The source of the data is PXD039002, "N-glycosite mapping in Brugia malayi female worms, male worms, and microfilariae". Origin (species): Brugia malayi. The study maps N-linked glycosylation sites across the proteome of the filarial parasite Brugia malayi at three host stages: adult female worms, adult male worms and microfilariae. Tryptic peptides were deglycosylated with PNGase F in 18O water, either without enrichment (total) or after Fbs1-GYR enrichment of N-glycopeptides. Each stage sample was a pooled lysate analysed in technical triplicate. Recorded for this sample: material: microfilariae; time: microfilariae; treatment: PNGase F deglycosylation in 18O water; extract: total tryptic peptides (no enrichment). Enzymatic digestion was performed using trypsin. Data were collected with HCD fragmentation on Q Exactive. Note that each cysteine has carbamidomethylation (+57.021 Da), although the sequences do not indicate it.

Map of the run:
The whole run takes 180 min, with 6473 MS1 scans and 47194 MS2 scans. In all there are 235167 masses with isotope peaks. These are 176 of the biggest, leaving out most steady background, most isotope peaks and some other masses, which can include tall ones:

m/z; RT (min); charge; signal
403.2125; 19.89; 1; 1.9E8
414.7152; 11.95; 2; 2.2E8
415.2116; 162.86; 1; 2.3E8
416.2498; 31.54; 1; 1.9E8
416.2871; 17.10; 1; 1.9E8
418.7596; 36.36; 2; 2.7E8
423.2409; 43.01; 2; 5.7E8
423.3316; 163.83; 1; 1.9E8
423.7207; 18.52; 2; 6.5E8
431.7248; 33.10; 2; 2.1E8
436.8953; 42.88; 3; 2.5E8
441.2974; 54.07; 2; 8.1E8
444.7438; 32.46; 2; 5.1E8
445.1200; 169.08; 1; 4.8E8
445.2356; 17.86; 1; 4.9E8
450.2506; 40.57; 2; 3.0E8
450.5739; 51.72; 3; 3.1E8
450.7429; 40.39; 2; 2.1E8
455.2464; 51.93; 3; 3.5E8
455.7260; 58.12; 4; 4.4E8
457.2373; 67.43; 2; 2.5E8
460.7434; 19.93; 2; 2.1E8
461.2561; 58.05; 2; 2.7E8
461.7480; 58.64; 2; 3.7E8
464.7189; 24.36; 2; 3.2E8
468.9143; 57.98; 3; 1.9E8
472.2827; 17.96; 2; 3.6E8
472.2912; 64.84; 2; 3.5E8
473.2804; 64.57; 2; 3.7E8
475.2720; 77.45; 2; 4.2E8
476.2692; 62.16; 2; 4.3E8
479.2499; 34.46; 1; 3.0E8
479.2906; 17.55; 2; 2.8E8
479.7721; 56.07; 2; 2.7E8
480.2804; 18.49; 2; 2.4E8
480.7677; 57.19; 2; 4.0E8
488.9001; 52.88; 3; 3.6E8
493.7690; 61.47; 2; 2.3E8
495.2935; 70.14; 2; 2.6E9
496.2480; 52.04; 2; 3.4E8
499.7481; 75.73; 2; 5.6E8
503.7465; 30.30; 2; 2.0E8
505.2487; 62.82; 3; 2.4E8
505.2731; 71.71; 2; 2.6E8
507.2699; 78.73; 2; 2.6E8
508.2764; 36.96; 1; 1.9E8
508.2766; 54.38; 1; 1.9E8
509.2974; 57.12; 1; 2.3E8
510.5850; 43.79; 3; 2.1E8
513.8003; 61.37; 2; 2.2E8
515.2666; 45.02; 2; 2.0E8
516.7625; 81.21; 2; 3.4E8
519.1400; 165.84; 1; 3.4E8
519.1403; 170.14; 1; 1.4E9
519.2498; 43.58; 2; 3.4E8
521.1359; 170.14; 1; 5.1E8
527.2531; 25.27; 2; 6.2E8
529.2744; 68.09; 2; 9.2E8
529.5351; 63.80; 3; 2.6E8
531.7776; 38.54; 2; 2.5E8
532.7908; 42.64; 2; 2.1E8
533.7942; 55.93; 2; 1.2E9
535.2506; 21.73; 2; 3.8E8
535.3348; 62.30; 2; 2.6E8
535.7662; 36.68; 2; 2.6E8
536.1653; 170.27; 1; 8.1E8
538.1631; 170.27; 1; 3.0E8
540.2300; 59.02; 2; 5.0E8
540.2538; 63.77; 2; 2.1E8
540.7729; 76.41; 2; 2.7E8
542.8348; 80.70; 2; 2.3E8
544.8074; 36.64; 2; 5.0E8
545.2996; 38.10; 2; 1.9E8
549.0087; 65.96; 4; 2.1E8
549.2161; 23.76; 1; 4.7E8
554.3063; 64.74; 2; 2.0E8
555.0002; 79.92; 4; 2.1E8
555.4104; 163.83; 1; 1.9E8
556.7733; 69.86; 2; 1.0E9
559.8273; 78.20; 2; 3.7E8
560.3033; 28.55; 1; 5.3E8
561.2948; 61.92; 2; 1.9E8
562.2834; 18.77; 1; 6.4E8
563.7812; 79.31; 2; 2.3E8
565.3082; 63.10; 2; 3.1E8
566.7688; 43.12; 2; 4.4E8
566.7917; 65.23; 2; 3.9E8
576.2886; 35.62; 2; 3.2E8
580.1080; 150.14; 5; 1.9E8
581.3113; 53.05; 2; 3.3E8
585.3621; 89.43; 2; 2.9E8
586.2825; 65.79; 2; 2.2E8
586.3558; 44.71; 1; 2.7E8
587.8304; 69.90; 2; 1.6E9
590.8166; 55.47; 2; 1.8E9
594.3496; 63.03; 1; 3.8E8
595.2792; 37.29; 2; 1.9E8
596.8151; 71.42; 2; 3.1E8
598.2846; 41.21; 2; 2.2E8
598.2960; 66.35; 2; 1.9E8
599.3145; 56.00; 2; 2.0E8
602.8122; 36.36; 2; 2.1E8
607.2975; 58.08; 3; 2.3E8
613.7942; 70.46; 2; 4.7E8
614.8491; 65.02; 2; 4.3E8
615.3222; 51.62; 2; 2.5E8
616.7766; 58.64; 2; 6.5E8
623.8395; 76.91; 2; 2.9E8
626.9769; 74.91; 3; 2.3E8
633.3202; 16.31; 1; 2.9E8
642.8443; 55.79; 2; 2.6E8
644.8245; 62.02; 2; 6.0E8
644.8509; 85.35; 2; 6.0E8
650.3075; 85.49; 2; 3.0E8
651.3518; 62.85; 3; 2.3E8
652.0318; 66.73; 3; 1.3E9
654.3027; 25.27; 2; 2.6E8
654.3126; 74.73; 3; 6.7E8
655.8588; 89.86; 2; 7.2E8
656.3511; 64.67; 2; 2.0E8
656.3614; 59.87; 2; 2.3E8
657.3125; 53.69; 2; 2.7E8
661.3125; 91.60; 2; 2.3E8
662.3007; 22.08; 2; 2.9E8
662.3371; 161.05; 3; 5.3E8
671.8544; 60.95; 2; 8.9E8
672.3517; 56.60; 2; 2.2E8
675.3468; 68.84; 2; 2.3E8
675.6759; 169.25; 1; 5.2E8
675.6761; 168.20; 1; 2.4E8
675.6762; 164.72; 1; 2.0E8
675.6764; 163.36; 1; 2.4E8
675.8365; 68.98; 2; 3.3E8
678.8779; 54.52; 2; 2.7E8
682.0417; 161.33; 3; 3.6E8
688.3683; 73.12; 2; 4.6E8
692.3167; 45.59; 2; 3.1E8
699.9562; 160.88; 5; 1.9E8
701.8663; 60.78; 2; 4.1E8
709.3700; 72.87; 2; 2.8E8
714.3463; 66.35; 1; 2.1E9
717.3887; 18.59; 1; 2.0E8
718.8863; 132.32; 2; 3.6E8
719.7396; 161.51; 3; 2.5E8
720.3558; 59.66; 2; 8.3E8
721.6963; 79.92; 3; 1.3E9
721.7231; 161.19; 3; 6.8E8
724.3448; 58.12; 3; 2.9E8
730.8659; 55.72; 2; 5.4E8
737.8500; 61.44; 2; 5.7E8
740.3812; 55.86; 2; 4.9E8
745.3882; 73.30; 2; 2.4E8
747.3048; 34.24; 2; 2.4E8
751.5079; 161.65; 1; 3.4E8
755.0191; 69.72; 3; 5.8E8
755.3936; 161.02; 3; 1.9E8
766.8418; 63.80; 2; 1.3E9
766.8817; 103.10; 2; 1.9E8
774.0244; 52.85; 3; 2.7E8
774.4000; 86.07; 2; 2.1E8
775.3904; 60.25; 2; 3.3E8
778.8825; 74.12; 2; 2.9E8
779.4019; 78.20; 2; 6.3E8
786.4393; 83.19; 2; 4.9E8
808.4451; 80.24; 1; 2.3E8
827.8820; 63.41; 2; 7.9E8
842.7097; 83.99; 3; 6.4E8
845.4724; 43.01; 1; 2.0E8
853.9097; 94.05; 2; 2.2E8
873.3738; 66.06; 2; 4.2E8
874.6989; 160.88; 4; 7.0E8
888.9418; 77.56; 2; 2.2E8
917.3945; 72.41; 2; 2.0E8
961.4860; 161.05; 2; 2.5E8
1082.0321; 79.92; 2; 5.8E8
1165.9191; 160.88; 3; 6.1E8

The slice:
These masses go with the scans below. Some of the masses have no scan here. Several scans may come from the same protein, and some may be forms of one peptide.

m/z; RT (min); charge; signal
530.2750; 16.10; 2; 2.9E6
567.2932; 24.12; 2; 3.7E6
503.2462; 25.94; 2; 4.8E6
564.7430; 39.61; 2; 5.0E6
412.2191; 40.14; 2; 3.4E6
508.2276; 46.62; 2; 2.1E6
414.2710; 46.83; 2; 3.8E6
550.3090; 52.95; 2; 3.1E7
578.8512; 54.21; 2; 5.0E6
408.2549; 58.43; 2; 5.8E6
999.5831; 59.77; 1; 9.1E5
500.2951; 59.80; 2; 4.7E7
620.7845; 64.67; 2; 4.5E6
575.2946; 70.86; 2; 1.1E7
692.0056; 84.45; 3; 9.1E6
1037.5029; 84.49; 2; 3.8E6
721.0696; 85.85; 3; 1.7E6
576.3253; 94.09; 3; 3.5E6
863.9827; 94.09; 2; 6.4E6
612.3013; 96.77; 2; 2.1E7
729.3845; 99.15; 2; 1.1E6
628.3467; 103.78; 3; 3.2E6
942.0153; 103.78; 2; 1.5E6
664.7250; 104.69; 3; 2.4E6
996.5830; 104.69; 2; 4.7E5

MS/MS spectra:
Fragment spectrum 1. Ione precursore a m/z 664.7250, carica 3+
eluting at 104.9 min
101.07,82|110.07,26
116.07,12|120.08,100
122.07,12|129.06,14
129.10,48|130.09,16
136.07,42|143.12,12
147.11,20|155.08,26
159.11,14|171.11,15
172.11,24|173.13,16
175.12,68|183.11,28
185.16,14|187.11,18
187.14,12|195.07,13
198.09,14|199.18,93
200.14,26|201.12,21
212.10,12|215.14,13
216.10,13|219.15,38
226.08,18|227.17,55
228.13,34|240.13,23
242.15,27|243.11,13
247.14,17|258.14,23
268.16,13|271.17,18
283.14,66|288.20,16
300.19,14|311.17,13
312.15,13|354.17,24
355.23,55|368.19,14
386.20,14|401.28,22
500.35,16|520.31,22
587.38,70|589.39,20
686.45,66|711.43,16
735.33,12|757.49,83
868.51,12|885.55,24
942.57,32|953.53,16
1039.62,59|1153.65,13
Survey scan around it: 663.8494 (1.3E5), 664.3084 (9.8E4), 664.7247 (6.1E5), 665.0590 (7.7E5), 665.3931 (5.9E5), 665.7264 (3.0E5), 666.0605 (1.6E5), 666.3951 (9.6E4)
Peak identities: [(101.07, "imm(Q)"), (143.12, "int. AV-CO"), (155.08, "int. PG"), (159.11, "int. VS-CO"), (171.11, "int. AV"), (173.13, "int. VT-CO"), (175.12, "y1"), (183.11, "int. VT-H2O"), (187.11, "int. VS"), (199.18, "a2"), (200.14, "int. QV-CO"), (201.12, "int. VT"), (212.10, "int. NP"), (227.17, "b2"), (228.13, "int. QV"), (240.13, "int. VTG-H2O"), (242.15, "int. IQ"), (243.11, "int. QN"), (258.14, "int. VTG"), (271.17, "y2-NH3"), (283.14, "int. PGQ"), (288.20, "y2"), (300.19, "int. SVL"), (354.17, "int. PGQA"), (355.23, "b3"), (386.20, "int. QVTG"), (401.28, "y3"), (500.35, "y4"), (520.31, "y10++"), (587.38, "y5"), (686.45, "y6"), (711.43, "b7"), (757.49, "y7"), (868.51, "y8-NH3"), (885.55, "y8"), (942.57, "y9"), (953.53, "b9"), (1039.62, "y10"), (1153.65, "y11")]
Shortlist:
#1 IIQVTGVQNPGQAVSVLIR: 0.99

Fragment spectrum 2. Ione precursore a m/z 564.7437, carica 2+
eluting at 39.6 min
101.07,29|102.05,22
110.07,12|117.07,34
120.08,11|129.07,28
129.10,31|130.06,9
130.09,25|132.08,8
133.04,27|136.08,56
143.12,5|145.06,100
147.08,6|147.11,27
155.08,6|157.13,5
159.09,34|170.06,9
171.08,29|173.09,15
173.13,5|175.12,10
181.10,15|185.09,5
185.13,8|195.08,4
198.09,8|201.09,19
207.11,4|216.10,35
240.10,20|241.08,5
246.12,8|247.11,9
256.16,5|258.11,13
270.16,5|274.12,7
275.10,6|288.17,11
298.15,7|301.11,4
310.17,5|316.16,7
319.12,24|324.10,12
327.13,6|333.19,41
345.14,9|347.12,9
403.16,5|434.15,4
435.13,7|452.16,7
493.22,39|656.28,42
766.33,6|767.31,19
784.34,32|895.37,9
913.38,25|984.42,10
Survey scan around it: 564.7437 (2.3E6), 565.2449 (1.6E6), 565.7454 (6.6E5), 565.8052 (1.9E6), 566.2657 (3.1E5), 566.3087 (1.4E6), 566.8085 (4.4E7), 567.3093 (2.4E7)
Peak identities: [(101.07, "imm(Q)"), (102.05, "imm(E)"), (117.07, "a2"), (129.07, "int. GA"), (129.10, "y1-H2O"), (130.09, "y1-NH3"), (133.04, "imm(C(cam))"), (136.08, "imm(Y)"), (145.06, "b2"), (147.11, "y1"), (159.09, "imm(W)"), (173.09, "int. AE-CO"), (198.09, "b3-H2O"), (201.09, "int. AE"), (216.10, "b3"), (240.10, "int. EQ-H2O"), (258.11, "int. EQ"), (316.16, "y2-NH3"), (319.12, "int. CW-CO"), (324.10, "int. YC"), (327.13, "b4-H2O"), (333.19, "y2"), (345.14, "b4"), (347.12, "int. CW"), (452.16, "int. QYC"), (493.22, "y3"), (656.28, "y4"), (767.31, "y5-NH3"), (784.34, "y5"), (895.37, "y6-H2O"), (913.38, "y6"), (984.42, "y7")]
Shortlist:
#1 SGAEQYCWK: 0.99

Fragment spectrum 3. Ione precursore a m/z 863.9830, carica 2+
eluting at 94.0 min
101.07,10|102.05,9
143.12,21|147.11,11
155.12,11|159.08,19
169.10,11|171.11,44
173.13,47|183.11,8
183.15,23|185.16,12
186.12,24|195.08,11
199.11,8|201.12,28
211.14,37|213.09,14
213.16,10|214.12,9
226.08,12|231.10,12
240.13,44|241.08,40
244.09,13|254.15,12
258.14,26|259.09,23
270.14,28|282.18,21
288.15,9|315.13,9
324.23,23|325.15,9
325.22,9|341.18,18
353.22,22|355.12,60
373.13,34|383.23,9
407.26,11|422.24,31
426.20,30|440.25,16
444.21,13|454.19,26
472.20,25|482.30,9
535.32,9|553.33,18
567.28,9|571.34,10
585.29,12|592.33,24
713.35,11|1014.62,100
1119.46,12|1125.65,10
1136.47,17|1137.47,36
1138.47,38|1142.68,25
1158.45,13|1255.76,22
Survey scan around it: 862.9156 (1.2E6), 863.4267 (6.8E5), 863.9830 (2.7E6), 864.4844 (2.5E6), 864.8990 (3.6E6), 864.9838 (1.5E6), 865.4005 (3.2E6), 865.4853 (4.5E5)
Peak identities: [(101.07, "imm(Q)"), (102.05, "a1"), (147.11, "y1"), (231.10, "a2"), (241.08, "b2-H2O"), (259.09, "b2"), (324.23, "int. PLL"), (355.12, "b3-H2O"), (373.13, "b3"), (444.21, "a4"), (454.19, "b4-H2O"), (472.20, "b4"), (567.28, "b5-H2O"), (585.29, "b5"), (592.33, "y6"), (713.35, "b6"), (1014.62, "y10"), (1125.65, "y11-NH3"), (1142.68, "y11"), (1255.76, "y12")]
Shortlist:
#1 EENVLQPLLVSSSAIK: 0.90

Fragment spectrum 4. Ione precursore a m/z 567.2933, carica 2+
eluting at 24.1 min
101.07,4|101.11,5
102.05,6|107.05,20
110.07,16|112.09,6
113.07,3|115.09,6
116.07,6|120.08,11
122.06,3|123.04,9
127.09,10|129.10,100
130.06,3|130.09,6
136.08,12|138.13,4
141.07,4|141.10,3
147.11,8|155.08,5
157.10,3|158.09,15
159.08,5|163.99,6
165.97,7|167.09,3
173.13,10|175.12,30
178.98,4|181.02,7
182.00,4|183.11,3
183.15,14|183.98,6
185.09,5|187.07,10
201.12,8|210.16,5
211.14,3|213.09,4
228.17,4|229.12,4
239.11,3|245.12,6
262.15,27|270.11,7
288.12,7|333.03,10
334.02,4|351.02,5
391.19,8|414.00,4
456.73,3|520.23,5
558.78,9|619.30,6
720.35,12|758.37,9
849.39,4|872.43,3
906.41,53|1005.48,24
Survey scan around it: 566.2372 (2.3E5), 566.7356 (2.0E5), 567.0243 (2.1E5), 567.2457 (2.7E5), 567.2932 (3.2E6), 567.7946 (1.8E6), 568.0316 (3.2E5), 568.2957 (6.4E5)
Peak identities: [(101.11, "a1"), (102.05, "imm(E)"), (112.09, "imm(R-NH3)"), (158.09, "y1-NH3"), (175.12, "y1"), (210.16, "b2-H2O"), (211.14, "b2-NH3"), (228.17, "b2"), (245.12, "y2-NH3"), (262.15, "y2"), (270.11, "int. GET-H2O"), (288.12, "int. GET"), (391.19, "y3"), (520.23, "y4"), (558.78, "p-NH3++"), (619.30, "y5"), (720.35, "y6"), (849.39, "y7"), (872.43, "b8"), (906.41, "y8"), (1005.48, "y9")]
Shortlist:
#1 KVGETVEESR: 0.99

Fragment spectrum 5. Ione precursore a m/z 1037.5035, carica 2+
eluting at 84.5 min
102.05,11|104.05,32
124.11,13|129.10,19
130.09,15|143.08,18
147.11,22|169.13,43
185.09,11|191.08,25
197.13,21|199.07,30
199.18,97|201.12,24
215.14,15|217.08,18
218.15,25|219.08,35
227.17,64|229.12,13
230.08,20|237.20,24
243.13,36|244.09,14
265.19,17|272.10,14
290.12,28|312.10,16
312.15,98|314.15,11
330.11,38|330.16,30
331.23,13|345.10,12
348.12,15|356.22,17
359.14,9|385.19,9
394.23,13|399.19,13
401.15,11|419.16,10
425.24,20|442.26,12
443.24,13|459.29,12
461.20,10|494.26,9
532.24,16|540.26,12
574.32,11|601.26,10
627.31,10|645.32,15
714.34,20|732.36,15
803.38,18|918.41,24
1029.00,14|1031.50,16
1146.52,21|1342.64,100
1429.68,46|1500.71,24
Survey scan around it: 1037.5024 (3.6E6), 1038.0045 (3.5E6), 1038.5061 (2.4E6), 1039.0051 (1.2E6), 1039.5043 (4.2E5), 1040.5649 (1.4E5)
Peak identities: [(102.05, "imm(E)"), (104.05, "imm(M)"), (129.10, "y1-H2O"), (130.09, "y1-NH3"), (147.11, "y1"), (169.13, "int. PV-CO"), (185.09, "int. SP"), (191.08, "int. SM-CO"), (197.13, "int. PV"), (199.07, "int. ES-H2O"), (199.18, "a2"), (201.12, "y2-NH3"), (215.14, "int. LE-CO"), (217.08, "int. ES"), (218.15, "y2"), (219.08, "int. SM"), (227.17, "b2"), (229.12, "int. DL"), (230.08, "int. DN"), (243.13, "int. LE"), (244.09, "int. DQ"), (272.10, "int. SMA-H2O"), (290.12, "int. SMA"), (312.15, "int. PVD"), (330.11, "int. ESM-H2O"), (330.16, "int. LES"), (331.23, "y3"), (345.10, "int. DND"), (348.12, "int. ESM"), (356.22, "b3"), (399.19, "int. SPVD"), (419.16, "int. ESMA"), (425.24, "b4-H2O"), (442.26, "y4-NH3"), (443.24, "b4"), (459.29, "y4"), (461.20, "int. LESM"), (540.26, "int. PVDLD"), (627.31, "b6-H2O"), (645.32, "b6"), (714.34, "b7-H2O"), (732.36, "b7"), (803.38, "y7"), (918.41, "y8"), (1031.50, "y9"), (1146.52, "y10"), (1342.64, "y12"), (1429.68, "y13")]
Shortlist:
#1 ILESMASPVDLDNDDQLAK: 0.99

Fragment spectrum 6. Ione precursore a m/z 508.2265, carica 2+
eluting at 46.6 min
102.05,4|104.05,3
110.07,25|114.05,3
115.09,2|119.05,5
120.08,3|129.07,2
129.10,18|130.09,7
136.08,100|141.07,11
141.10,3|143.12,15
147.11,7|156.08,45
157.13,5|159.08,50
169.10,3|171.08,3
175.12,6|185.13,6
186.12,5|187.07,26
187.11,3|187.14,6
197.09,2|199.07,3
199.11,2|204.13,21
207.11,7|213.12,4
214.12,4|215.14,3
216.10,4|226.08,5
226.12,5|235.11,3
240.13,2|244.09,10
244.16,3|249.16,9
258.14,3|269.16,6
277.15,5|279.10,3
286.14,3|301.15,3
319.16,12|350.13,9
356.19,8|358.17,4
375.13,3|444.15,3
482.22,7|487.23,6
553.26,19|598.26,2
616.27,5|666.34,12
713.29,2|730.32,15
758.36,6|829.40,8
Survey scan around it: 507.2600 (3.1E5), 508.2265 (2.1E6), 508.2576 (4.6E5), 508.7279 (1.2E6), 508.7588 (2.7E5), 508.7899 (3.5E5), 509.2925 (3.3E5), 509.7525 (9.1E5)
Peak identities: [(102.05, "imm(E)"), (104.05, "imm(M)"), (110.07, "imm(H)"), (156.08, "y1"), (159.08, "a2"), (187.07, "b2"), (258.14, "a3"), (269.16, "y2"), (286.14, "b3"), (356.19, "y3"), (375.13, "int. NEM"), (487.23, "y4"), (598.26, "y5-H2O"), (616.27, "y5"), (713.29, "y6-NH3"), (730.32, "y6")]
Shortlist:
#1 DAVNEMSLH: 0.90

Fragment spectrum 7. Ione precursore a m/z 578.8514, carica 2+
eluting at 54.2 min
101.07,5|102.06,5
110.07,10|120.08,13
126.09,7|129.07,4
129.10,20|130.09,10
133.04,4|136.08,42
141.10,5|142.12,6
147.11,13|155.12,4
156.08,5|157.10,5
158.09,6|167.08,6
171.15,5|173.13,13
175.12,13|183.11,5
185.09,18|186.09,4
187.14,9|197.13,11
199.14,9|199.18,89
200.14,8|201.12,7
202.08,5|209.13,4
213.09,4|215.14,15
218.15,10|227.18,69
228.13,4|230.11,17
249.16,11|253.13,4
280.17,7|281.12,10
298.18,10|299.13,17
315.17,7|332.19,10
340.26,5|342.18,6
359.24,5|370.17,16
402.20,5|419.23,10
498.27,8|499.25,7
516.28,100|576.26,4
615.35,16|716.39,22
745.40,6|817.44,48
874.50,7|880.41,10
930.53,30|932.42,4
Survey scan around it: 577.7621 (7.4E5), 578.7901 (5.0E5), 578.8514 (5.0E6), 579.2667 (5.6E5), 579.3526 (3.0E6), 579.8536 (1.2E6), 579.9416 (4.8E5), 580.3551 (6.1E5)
Peak identities: [(129.10, "y1-H2O"), (130.09, "y1-NH3"), (147.11, "y1"), (157.10, "int. PS-CO"), (158.09, "int. NA-CO"), (167.08, "int. PS-H2O"), (185.09, "int. PS"), (186.09, "int. NA"), (187.14, "int. IT-CO"), (197.13, "int. VP"), (199.18, "a2"), (200.14, "y2-H2O"), (201.12, "y2-NH3"), (202.08, "int. SN"), (215.14, "int. IT"), (218.15, "y2"), (227.18, "b2"), (280.17, "int. TVP-H2O"), (281.12, "int. PSN-H2O"), (298.18, "int. TVP"), (299.13, "int. PSN"), (315.17, "y3-NH3"), (332.19, "y3"), (340.26, "b3"), (370.17, "int. PSNA"), (402.20, "y4-NH3"), (419.23, "y4"), (498.27, "y5-H2O"), (499.25, "y5-NH3"), (516.28, "y5"), (615.35, "y6"), (716.39, "y7"), (817.44, "y8"), (930.53, "y9")]
Shortlist:
#1 LLITTVPSNAK: 0.99

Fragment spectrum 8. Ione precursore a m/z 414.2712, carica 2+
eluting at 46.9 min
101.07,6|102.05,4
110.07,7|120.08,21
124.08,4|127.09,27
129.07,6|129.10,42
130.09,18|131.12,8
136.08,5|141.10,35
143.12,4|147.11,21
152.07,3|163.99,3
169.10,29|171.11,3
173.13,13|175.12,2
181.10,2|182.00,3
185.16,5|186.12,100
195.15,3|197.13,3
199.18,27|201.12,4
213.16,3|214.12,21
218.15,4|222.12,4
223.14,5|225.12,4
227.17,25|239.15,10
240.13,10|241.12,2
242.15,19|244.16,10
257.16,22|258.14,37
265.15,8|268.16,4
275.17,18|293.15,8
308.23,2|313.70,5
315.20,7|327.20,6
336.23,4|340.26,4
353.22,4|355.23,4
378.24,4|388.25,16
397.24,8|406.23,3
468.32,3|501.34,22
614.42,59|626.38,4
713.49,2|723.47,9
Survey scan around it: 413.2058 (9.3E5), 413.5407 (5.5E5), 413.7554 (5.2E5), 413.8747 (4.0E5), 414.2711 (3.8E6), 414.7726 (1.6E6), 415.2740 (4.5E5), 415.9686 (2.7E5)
Peak identities: [(101.07, "imm(Q)"), (129.10, "y1-H2O"), (130.09, "y1-NH3"), (147.11, "y1"), (185.16, "int. VL-CO"), (186.12, "a2"), (199.18, "int. LL-CO"), (213.16, "int. VL"), (214.12, "b2"), (227.17, "int. LL"), (242.15, "int. IQ"), (257.16, "y2-H2O"), (258.14, "y2-NH3"), (275.17, "y2"), (327.20, "b3"), (340.26, "int. LLI"), (355.23, "int. LIQ"), (388.25, "y3"), (468.32, "int. LLIQ"), (501.34, "y4"), (614.42, "y5"), (713.49, "y6")]
Shortlist:
#1 NVLLIQK: 0.99

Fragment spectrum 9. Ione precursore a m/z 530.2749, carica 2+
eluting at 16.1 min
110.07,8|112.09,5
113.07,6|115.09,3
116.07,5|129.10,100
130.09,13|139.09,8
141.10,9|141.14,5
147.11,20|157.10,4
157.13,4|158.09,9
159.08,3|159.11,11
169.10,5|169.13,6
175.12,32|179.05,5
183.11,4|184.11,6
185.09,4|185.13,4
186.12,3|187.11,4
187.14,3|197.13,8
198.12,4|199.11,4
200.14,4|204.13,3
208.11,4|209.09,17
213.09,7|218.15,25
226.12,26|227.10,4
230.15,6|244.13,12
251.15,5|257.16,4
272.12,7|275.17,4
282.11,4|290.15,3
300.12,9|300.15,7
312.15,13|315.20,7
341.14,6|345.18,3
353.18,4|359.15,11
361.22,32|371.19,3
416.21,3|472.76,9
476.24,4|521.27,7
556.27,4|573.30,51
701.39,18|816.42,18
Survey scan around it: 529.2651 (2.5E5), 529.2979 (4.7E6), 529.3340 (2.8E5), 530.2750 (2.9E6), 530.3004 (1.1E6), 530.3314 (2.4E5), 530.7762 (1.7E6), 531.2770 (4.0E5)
Peak identities: [(112.09, "imm(R-NH3)"), (158.09, "y1-NH3"), (175.12, "y1"), (226.12, "b2-H2O"), (227.10, "b2-NH3"), (244.13, "b2"), (257.16, "y2-NH3"), (282.11, "int. PDS-H2O"), (300.12, "int. PDS"), (341.14, "b3-H2O"), (359.15, "b3"), (361.22, "y3"), (472.76, "y8++"), (476.24, "y4"), (521.27, "p-H2O++"), (556.27, "y5-NH3"), (573.30, "y5"), (701.39, "y6"), (816.42, "y7")]
Shortlist:
#1 DKDKPDSVR: 0.99

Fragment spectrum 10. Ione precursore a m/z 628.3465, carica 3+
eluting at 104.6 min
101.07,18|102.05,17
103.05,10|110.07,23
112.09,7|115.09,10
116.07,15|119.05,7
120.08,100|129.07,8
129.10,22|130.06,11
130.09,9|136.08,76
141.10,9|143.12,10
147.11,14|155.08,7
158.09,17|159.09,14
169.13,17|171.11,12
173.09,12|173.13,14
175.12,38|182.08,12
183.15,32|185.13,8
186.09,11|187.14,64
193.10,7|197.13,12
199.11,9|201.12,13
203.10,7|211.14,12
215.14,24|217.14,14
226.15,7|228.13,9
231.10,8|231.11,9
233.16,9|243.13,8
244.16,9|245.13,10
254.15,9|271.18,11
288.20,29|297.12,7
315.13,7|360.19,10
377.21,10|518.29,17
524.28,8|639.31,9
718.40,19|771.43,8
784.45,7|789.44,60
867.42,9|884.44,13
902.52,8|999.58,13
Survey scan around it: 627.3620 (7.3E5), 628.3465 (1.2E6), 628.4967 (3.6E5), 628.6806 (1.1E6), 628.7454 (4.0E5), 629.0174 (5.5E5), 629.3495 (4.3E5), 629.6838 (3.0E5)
Peak identities: [(102.05, "imm(E)"), (112.09, "imm(R-NH3)"), (158.09, "y1-NH3"), (175.12, "y1"), (187.14, "a2"), (197.13, "b2-H2O"), (215.14, "b2"), (271.18, "y2-NH3"), (288.20, "y2"), (297.12, "int. AEN-H2O"), (315.13, "int. AEN"), (518.29, "y4"), (639.31, "b7-H2O"), (718.40, "y6"), (771.43, "y7-H2O"), (789.44, "y7"), (867.42, "b9-NH3"), (884.44, "b9"), (902.52, "y8"), (999.58, "y9")]
Shortlist:
#1 TLAENAGLNPIATVTELR: 0.90

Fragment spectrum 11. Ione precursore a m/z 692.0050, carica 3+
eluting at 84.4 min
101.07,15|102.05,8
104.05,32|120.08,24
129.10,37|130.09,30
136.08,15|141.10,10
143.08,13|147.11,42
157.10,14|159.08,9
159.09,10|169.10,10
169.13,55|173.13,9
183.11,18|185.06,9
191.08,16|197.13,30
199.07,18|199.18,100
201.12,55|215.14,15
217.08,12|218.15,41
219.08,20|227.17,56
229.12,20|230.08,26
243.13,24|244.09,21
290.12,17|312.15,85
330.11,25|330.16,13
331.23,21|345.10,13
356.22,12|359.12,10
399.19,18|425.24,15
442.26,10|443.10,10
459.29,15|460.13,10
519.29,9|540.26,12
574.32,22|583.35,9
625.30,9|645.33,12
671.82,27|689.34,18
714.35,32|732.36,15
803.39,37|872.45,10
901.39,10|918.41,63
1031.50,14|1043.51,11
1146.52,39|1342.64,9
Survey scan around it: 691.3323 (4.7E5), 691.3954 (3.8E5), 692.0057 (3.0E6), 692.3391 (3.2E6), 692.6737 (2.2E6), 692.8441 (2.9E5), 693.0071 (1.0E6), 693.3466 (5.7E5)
The same neutral mass as scan 5, at another charge and at about the same time. The peaks in common include that scan's y2, y3, y4, y7, y8, y9, y10 and y12.
Peak identities: [(101.07, "imm(Q)"), (102.05, "imm(E)"), (104.05, "imm(M)"), (129.10, "y1-H2O"), (130.09, "y1-NH3"), (147.11, "y1"), (159.08, "int. AS"), (169.13, "int. PV-CO"), (191.08, "int. SM-CO"), (197.13, "int. PV"), (199.07, "int. ES-H2O"), (199.18, "a2"), (201.12, "y2-NH3"), (215.14, "int. LE-CO"), (217.08, "int. ES"), (218.15, "y2"), (219.08, "int. SM"), (227.17, "b2"), (229.12, "int. DL"), (230.08, "int. DN"), (243.13, "int. LE"), (244.09, "int. DQ"), (290.12, "int. SMA"), (312.15, "int. PVD"), (330.16, "int. LES"), (331.23, "y3"), (345.10, "int. DND"), (356.22, "b3"), (359.12, "int. DDQ"), (399.19, "int. SPVD"), (425.24, "b4-H2O"), (442.26, "y4-NH3"), (459.29, "y4"), (460.13, "int. DNDD"), (540.26, "int. PVDLD"), (574.32, "y5"), (645.33, "b6"), (671.82, "y12++"), (689.34, "y6"), (714.35, "b7-H2O"), (732.36, "b7"), (803.39, "y7"), (901.39, "y8-NH3"), (918.41, "y8"), (1031.50, "y9"), (1043.51, "b10"), (1146.52, "y10"), (1342.64, "y12")]
Shortlist:
#1 ILESMASPVDLDNDDQLAK: 0.99

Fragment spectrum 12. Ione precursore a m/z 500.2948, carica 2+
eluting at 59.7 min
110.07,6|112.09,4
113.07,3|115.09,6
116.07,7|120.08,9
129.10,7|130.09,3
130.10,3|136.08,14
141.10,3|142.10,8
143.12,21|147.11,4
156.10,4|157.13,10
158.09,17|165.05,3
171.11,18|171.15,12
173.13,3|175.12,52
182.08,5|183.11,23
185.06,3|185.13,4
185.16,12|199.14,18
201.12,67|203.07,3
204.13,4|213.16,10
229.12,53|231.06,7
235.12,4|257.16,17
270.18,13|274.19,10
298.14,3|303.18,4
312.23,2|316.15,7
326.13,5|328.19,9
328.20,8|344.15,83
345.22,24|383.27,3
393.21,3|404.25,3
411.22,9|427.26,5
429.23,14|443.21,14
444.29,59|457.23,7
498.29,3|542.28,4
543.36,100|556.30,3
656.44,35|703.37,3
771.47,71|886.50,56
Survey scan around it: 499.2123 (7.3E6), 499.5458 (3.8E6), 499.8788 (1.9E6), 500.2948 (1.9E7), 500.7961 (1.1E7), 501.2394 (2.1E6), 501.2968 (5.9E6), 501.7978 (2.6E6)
Peak identities: [(112.09, "imm(R-NH3)"), (143.12, "int. VA-CO"), (158.09, "y1-NH3"), (171.11, "int. VA"), (171.15, "int. VV-CO"), (175.12, "y1"), (185.16, "int. IV-CO"), (199.14, "int. VV"), (201.12, "a2"), (203.07, "int. DD-CO"), (213.16, "int. IV"), (229.12, "b2"), (231.06, "int. DD"), (257.16, "y2-NH3"), (270.18, "int. VVA"), (274.19, "y2"), (312.23, "int. IVV"), (316.15, "a3"), (326.13, "b3-H2O"), (328.19, "int. DIV"), (328.20, "y3-NH3"), (344.15, "b3"), (345.22, "y3"), (383.27, "int. IVVA"), (427.26, "y4-NH3"), (429.23, "a4"), (443.21, "int. DDIV"), (444.29, "y4"), (457.23, "b4"), (543.36, "y5"), (556.30, "b5"), (656.44, "y6"), (771.47, "y7"), (886.50, "y8")]
Shortlist:
#1 IDDIVVAVR: 0.99

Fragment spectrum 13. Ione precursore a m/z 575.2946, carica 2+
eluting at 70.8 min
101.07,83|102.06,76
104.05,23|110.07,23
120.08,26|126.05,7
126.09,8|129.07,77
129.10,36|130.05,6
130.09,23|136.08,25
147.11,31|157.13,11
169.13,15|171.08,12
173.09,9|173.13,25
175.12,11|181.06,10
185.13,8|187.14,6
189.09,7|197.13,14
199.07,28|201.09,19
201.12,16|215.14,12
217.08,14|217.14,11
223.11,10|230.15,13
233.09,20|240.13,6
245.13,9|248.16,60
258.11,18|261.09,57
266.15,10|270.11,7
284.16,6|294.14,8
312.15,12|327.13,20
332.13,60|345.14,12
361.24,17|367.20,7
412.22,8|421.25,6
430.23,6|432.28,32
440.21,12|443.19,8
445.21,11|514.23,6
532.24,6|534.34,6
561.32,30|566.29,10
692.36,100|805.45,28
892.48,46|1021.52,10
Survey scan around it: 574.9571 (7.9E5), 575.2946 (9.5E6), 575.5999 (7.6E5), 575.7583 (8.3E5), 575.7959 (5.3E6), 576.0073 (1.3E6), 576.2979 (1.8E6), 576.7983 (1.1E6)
Peak identities: [(101.07, "a2"), (102.06, "imm(E)"), (104.05, "imm(M)"), (129.07, "b2"), (129.10, "y1-H2O"), (130.09, "y1-NH3"), (147.11, "y1"), (157.13, "int. AI-CO"), (173.09, "int. AE-CO"), (173.13, "int. SI-CO"), (185.13, "int. AI"), (187.14, "int. IT-CO"), (189.09, "int. ES-CO"), (197.13, "int. IT-H2O"), (199.07, "int. ES-H2O"), (201.09, "int. AE"), (201.12, "int. SI"), (215.14, "int. IT"), (217.08, "int. ES"), (217.14, "int. IM-CO"), (230.15, "y2-H2O"), (233.09, "int. ME-CO"), (245.13, "int. IM"), (248.16, "y2"), (258.11, "b3"), (261.09, "int. ME"), (327.13, "b4-H2O"), (332.13, "int. MEA"), (345.14, "b4"), (361.24, "y3"), (432.28, "y4"), (440.21, "b5-H2O"), (445.21, "int. IMEA"), (561.32, "y5"), (566.29, "p-H2O++"), (692.36, "y6"), (805.45, "y7"), (892.48, "y8"), (1021.52, "y9")]
Shortlist:
#1 GAESIMEAITK: 0.99

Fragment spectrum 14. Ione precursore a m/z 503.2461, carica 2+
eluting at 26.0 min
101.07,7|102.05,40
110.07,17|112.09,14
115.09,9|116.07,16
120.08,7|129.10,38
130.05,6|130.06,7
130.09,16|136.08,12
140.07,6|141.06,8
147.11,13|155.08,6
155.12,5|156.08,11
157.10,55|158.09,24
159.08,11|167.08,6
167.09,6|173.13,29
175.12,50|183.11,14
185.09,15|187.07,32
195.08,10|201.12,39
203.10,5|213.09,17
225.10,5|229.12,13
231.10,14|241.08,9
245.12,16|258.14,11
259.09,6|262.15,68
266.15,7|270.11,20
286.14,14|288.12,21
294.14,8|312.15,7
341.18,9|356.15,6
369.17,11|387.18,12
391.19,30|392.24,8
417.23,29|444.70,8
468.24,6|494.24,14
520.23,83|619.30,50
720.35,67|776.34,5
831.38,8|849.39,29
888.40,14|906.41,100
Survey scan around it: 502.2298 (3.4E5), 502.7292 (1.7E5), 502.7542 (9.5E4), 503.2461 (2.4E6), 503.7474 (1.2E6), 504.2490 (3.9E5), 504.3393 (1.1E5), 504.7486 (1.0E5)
Against scan 4, the neutral mass is about 128.09 Da lighter. The peaks in common include that scan's y1, y2, y3, y4, y5, y6, y7 and y8.
Peak identities: [(102.05, "imm(E)"), (112.09, "imm(R-NH3)"), (129.10, "a2"), (157.10, "b2"), (158.09, "y1-NH3"), (159.08, "int. GE-CO"), (173.13, "int. TV-CO"), (175.12, "y1"), (183.11, "int. TV-H2O"), (187.07, "int. GE"), (201.12, "int. TV"), (203.10, "int. ET-CO"), (213.09, "int. ET-H2O"), (229.12, "int. VE"), (231.10, "int. ET"), (241.08, "int. EE-H2O"), (245.12, "y2-NH3"), (258.14, "a3"), (259.09, "int. EE"), (262.15, "y2"), (270.11, "int. GET-H2O"), (286.14, "b3"), (288.12, "int. GET"), (369.17, "b4-H2O"), (387.18, "b4"), (391.19, "y3"), (444.70, "y8-H2O++"), (468.24, "b5-H2O"), (494.24, "p-H2O++"), (520.23, "y4"), (619.30, "y5"), (720.35, "y6"), (849.39, "y7"), (888.40, "y8-H2O"), (906.41, "y8")]
Shortlist:
#1 VGETVEESR: 0.99

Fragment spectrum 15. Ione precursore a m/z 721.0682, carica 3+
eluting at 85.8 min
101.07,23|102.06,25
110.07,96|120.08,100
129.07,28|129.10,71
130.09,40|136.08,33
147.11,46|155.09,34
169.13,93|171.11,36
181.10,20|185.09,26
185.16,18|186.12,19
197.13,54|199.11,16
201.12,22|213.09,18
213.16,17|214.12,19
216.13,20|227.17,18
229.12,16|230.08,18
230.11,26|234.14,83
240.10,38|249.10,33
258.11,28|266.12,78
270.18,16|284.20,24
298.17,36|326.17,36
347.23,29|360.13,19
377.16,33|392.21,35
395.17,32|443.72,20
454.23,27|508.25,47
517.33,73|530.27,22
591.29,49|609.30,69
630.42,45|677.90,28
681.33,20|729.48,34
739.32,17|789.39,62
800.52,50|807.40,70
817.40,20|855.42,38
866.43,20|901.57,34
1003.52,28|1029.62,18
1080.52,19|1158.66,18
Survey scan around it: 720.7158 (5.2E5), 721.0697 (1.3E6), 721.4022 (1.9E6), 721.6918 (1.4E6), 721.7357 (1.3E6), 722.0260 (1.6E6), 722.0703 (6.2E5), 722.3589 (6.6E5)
Peak identities: [(101.07, "imm(Q)"), (102.06, "imm(E)"), (110.07, "imm(H)"), (129.10, "y1-H2O"), (130.09, "y1-NH3"), (147.11, "y1"), (169.13, "int. PV-CO"), (171.11, "int. AV"), (181.10, "int. TP-H2O"), (185.16, "int. VL-CO"), (197.13, "int. PV"), (199.11, "int. TP"), (201.12, "int. IS"), (213.16, "int. VL"), (216.13, "y2-H2O"), (227.17, "int. LI"), (229.12, "int. VE"), (230.11, "int. QT"), (234.14, "y2"), (240.10, "int. QE-H2O"), (249.10, "b2-NH3"), (258.11, "int. QE"), (266.12, "b2"), (270.18, "int. VLG"), (284.20, "int. AVL"), (298.17, "int. TPV"), (326.17, "int. PVE"), (347.23, "y3"), (377.16, "b3-H2O"), (395.17, "b3"), (443.72, "b8-H2O++"), (454.23, "int. PVEQ"), (508.25, "b4"), (517.33, "y5"), (591.29, "b5-H2O"), (609.30, "b5"), (630.42, "y6"), (677.90, "y13++"), (681.33, "b12++"), (729.48, "y7"), (789.39, "b7-H2O"), (800.52, "y8"), (807.40, "b7"), (901.57, "y9"), (1003.52, "b9"), (1029.62, "y10"), (1158.66, "y11")]
Shortlist:
#1 HQEITPTPVEQTAVLGLISK: 0.99

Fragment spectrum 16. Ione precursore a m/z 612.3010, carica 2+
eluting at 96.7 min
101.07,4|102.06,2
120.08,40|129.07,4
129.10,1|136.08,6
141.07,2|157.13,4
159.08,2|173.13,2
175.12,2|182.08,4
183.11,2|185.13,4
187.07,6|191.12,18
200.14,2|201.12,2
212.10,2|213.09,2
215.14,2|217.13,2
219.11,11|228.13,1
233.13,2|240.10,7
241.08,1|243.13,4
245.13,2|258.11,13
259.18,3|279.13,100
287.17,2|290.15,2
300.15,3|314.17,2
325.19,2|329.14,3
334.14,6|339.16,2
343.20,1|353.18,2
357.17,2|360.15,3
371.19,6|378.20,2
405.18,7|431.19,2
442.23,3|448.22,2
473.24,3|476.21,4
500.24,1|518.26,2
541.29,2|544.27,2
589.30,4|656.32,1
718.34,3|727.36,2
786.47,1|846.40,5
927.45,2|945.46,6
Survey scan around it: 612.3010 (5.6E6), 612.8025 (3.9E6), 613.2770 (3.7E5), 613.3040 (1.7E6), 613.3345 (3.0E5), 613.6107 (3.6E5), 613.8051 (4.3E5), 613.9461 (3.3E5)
Peak identities: [(101.07, "imm(Q)"), (102.06, "imm(E)"), (120.08, "imm(F)"), (136.08, "imm(Y)"), (157.13, "int. AL-CO"), (159.08, "int. AD-CO"), (182.08, "y1"), (185.13, "int. AL"), (187.07, "int. AD"), (191.12, "a2"), (200.14, "int. QV-CO"), (215.14, "int. LE-CO"), (219.11, "b2"), (228.13, "int. QV"), (240.10, "int. EQ-H2O"), (243.13, "int. LE"), (258.11, "int. EQ"), (279.13, "y2"), (290.15, "b3"), (300.15, "int. DAL"), (314.17, "int. ALE"), (325.19, "int. QVP"), (334.14, "int. FAD"), (339.16, "int. EQV-H2O"), (353.18, "int. LEQ-H2O"), (357.17, "int. EQV"), (371.19, "int. LEQ"), (378.20, "y3"), (405.18, "b4"), (442.23, "int. ALEQ"), (448.22, "a5"), (476.21, "b5"), (589.30, "b6"), (718.34, "b7"), (846.40, "b8"), (927.45, "b9-H2O"), (945.46, "b9")]
Shortlist:
#1 AFADALEQVPY: 0.99

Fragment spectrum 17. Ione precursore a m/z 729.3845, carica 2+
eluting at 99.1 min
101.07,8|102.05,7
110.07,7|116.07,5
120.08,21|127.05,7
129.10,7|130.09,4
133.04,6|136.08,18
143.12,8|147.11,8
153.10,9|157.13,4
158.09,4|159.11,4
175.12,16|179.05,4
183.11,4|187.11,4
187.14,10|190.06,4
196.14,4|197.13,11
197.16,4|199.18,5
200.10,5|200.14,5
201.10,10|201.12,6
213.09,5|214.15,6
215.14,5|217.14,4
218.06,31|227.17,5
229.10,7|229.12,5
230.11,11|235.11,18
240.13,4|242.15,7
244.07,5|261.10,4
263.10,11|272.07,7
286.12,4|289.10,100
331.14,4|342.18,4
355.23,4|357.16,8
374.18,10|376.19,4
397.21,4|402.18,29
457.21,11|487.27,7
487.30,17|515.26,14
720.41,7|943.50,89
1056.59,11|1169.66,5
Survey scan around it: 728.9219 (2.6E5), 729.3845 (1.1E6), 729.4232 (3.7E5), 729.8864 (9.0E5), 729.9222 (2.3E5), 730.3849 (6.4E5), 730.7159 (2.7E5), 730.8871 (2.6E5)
Peak identities: [(101.07, "imm(Q)"), (133.04, "a1"), (158.09, "y1-NH3"), (175.12, "y1"), (190.06, "a2"), (199.18, "int. LI-CO"), (200.10, "int. AQ"), (201.10, "int. PM-CO"), (201.12, "int. LD-CO"), (218.06, "b2"), (227.17, "int. LI"), (229.10, "int. PM"), (229.12, "int. LD"), (242.15, "int. GAL"), (261.10, "a3"), (289.10, "b3"), (342.18, "int. IPM"), (355.23, "int. GALI"), (374.18, "a4"), (402.18, "b4"), (457.21, "int. PMLD"), (487.27, "a5"), (487.30, "y4"), (515.26, "b5"), (943.50, "y8"), (1056.59, "y9"), (1169.66, "y10")]
Shortlist:
#1 CGALIPMLDLAQR: 0.99

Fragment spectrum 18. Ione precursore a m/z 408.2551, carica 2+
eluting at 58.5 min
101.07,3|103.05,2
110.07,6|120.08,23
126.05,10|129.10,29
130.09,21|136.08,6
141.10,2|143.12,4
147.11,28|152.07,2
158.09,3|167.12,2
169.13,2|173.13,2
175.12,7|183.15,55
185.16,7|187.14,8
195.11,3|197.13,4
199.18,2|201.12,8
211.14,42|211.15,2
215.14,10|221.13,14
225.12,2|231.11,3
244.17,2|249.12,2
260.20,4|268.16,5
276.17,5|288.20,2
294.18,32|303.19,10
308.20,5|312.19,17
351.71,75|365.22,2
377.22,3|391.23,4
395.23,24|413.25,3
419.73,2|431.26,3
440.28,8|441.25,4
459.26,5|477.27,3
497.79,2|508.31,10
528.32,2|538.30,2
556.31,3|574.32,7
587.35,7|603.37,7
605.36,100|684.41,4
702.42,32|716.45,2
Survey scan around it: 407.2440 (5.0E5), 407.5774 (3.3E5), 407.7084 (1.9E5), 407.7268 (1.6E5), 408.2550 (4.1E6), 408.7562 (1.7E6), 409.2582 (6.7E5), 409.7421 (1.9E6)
Peak identities: [(120.08, "imm(F)"), (129.10, "y1-H2O"), (130.09, "y1-NH3"), (147.11, "y1"), (167.12, "int. PP-CO"), (183.15, "a2"), (187.14, "int. LT-CO"), (195.11, "int. PP"), (197.13, "int. LT-H2O"), (211.14, "b2"), (215.14, "int. LT"), (221.13, "int. TF-CO"), (231.11, "int. TF-H2O"), (249.12, "int. TF"), (276.17, "y2-H2O"), (294.18, "y2"), (303.19, "y5++"), (308.20, "b3"), (312.19, "int. PLT"), (351.71, "y6++"), (377.22, "y3-H2O"), (395.23, "y3"), (459.26, "int. PLTF"), (508.31, "y4"), (556.31, "int. PPLTF"), (587.35, "y5-H2O"), (605.36, "y5"), (684.41, "y6-H2O"), (702.42, "y6")]
Shortlist:
#1 IPPLTFK: 0.99

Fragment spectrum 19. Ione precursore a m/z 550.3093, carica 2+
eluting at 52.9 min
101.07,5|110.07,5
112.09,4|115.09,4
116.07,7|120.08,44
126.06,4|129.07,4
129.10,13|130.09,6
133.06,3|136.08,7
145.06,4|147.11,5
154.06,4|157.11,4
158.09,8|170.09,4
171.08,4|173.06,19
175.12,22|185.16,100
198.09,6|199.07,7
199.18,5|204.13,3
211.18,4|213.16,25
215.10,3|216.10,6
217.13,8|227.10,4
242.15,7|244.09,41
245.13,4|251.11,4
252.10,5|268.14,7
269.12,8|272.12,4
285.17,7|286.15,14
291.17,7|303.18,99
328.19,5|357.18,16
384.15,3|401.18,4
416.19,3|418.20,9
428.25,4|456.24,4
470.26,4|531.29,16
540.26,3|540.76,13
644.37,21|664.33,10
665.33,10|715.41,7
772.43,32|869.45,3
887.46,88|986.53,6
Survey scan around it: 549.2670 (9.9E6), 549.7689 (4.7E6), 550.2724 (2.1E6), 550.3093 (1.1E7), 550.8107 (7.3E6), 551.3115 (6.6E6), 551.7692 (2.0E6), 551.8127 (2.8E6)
Peak identities: [(101.07, "imm(Q)"), (112.09, "imm(R-NH3)"), (129.07, "int. GA"), (145.06, "int. DG-CO"), (157.11, "y1-H2O"), (158.09, "y1-NH3"), (173.06, "int. DG"), (175.12, "y1"), (185.16, "a2"), (213.16, "b2"), (215.10, "int. VD"), (216.10, "int. DQ-CO"), (242.15, "int. GAL"), (244.09, "int. DQ"), (272.12, "int. VDG"), (285.17, "y2-H2O"), (286.15, "y2-NH3"), (303.18, "y2"), (328.19, "b3"), (357.18, "int. IDQ"), (401.18, "y3-NH3"), (418.20, "y3"), (428.25, "a5"), (456.24, "b5"), (470.26, "int. LIDQ"), (531.29, "y4"), (644.37, "y5"), (715.41, "y6"), (772.43, "y7"), (869.45, "y8-H2O"), (887.46, "y8"), (986.53, "y9")]
Shortlist:
#1 LVDGALIDQR: 0.99

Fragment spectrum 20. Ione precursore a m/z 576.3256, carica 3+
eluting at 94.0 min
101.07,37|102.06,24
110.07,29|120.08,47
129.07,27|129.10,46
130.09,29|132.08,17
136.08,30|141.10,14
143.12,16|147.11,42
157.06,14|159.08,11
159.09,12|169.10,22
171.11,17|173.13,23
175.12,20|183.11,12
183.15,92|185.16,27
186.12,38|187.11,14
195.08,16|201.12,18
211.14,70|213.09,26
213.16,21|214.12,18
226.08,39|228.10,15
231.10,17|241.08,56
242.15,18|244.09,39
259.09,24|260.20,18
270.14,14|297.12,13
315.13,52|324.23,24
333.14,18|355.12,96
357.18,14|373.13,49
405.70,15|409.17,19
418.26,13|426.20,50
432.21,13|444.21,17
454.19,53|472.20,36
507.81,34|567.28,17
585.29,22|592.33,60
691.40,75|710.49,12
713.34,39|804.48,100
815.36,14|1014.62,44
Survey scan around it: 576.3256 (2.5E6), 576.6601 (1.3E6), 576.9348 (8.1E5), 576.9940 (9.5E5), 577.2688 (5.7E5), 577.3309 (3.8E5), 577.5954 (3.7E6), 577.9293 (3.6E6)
Same neutral mass as scan 3, in a different charge state and at about the same time. The peaks in common include that scan's b2, b3, b4, b5, b6, y1, y6 and y10.
Peak identities: [(101.07, "imm(Q)"), (102.06, "a1"), (129.10, "y1-H2O"), (130.09, "y1-NH3"), (147.11, "y1"), (159.08, "int. SA"), (169.10, "int. VS-H2O"), (183.15, "int. PL-CO"), (185.16, "int. VL-CO"), (186.12, "int. NV-CO"), (187.11, "int. VS"), (201.12, "y4-NH3++"), (211.14, "int. PL"), (213.16, "int. VL"), (214.12, "int. NV"), (226.08, "int. EN-H2O"), (231.10, "a2"), (241.08, "b2-H2O"), (242.15, "int. LQ"), (244.09, "int. EN"), (259.09, "b2"), (260.20, "y2"), (324.23, "int. PLL"), (333.14, "int. SSSA"), (355.12, "b3-H2O"), (373.13, "b3"), (418.26, "y4"), (444.21, "a4"), (454.19, "b4-H2O"), (472.20, "b4"), (507.81, "y10++"), (567.28, "b5-H2O"), (585.29, "b5"), (592.33, "y6"), (691.40, "y7"), (713.34, "b6"), (804.48, "y8"), (1014.62, "y10")]
Shortlist:
#1 EENVLQPLLVSSSAIK: 0.99

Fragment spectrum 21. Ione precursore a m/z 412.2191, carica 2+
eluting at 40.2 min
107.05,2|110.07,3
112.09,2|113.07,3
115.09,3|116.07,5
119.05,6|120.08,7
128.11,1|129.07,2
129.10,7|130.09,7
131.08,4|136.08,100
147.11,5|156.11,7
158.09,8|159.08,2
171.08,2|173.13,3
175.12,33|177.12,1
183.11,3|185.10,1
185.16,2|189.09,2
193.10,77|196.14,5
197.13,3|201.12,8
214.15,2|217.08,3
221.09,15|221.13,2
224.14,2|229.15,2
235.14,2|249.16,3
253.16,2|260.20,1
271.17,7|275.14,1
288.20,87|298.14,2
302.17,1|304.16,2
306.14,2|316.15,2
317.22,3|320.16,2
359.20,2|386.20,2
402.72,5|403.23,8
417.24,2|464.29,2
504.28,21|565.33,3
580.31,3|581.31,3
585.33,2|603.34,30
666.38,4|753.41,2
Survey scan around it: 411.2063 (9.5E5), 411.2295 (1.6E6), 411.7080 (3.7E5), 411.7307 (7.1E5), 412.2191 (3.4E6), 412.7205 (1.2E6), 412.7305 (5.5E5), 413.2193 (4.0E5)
Peak identities: [(112.09, "imm(R-NH3)"), (136.08, "imm(Y)"), (158.09, "y1-NH3"), (173.13, "int. VT-CO"), (175.12, "y1"), (183.11, "int. VT-H2O"), (189.09, "int. TD-CO"), (193.10, "a2"), (201.12, "int. VT"), (217.08, "int. TD"), (221.09, "b2"), (271.17, "y2-NH3"), (288.20, "y2"), (298.14, "int. VTD-H2O"), (302.17, "y5++"), (316.15, "int. VTD"), (320.16, "b3"), (386.20, "y3-NH3"), (403.23, "y3"), (504.28, "y4"), (585.33, "y5-H2O"), (603.34, "y5")]
Shortlist:
#1 GYVTDIR: 0.98

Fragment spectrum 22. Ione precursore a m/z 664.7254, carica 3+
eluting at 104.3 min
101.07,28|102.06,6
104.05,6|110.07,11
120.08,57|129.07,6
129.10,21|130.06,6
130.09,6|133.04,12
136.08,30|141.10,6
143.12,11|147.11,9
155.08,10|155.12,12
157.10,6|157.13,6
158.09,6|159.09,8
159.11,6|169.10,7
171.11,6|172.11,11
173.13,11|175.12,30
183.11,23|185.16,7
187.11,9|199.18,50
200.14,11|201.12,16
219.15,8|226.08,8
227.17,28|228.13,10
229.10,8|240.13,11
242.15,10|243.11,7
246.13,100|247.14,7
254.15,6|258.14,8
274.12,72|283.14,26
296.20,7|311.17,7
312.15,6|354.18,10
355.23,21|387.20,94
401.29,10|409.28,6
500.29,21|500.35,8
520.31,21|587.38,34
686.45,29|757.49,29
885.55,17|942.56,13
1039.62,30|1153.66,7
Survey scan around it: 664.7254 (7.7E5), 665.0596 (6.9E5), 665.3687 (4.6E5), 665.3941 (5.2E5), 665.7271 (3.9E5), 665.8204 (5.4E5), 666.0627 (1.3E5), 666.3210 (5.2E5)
The same precursor as scan 1. The peaks in common include scan 1's y5, y6, y7, y8, y9, y10, y10++ and y11.
Peak identities: [(101.07, "imm(Q)"), (158.09, "y1-NH3"), (175.12, "y1"), (199.18, "a2"), (227.17, "b2"), (240.13, "int. VTG-H2O"), (258.14, "int. VTG"), (283.14, "int. PGQ"), (354.18, "int. PGQA"), (355.23, "b3"), (401.29, "y3"), (500.35, "y4"), (520.31, "y10++"), (587.38, "y5"), (686.45, "y6"), (757.49, "y7"), (885.55, "y8"), (942.56, "y9"), (1039.62, "y10"), (1153.66, "y11")]
Shortlist:
#1 IIQVTGVQNPGQAVSVLIR: 0.99

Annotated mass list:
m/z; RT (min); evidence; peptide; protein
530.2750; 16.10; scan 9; DKDKPDSVR; Bma-cct-4
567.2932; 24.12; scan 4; KVGETVEESR; Bma-cct-4
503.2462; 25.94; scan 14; VGETVEESR; Bma-cct-4
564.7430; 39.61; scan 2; SGAEQYCWK; Bma-cct-4
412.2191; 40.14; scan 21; GYVTDIR; Bma-cct-4
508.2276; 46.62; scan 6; DAVNEMSLH; Bma-cct-4
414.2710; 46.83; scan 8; NVLLIQK; Bma-cct-4
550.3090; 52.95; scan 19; LVDGALIDQR; Bma-cct-4
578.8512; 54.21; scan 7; LLITTVPSNAK; Bm16928 (A0A0K0J2L4)
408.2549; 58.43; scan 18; IPPLTFK; Bma-cct-4
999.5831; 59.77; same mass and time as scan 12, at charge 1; IDDIVVAVR; Bma-cct-4
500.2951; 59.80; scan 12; IDDIVVAVR; Bma-cct-4
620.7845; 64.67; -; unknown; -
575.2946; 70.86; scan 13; GAESIMEAITK; Bm4310 (A0A0H5RZR5)
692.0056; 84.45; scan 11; ILESMASPVDLDNDDQLAK; Bma-cct-4
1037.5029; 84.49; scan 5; ILESMASPVDLDNDDQLAK; Bma-cct-4
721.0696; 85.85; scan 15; HQEITPTPVEQTAVLGLISK; Bm16928 (A0A0K0J2L4)
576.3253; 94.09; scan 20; EENVLQPLLVSSSAIK; Bma-cct-4
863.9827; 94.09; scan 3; EENVLQPLLVSSSAIK; Bma-cct-4
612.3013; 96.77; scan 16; AFADALEQVPY; Bma-cct-4
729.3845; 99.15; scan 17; CGALIPMLDLAQR; Bm4310 (A0A0H5RZR5)
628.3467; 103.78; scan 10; TLAENAGLNPIATVTELR; Bma-cct-4
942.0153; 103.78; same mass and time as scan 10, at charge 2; TLAENAGLNPIATVTELR; Bma-cct-4
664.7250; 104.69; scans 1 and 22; IIQVTGVQNPGQAVSVLIR; Bma-cct-4
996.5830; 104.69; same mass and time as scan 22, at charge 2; IIQVTGVQNPGQAVSVLIR; Bma-cct-4

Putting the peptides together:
- Scans 1, 2, 3, 4, 5, 6, 8, 9, 10, 11, 12, 14, 16, 18, 19, 20, 21 and 22: 15 peptides of T-complex protein 1 subunit delta (Bma-cct-4, A0A1I9G4C8). These scans cover residues 15-30, 143-161, 208-227, 292-298, 303-311, 369-387, 440-477, 494-516 and 528-536 of its 536 residues.
- Scans 7 and 15: 2 peptides of Bm16928 (Bm16928, A0A0K0J2L4). These scans cover residues 67-86 and 181-191 of its 395 residues.
- Scans 13 and 17: 2 peptides of Bm4310 (Bm4310, A0A0H5RZR5). These scans cover residues 76-88 and 144-154 of its 249 residues.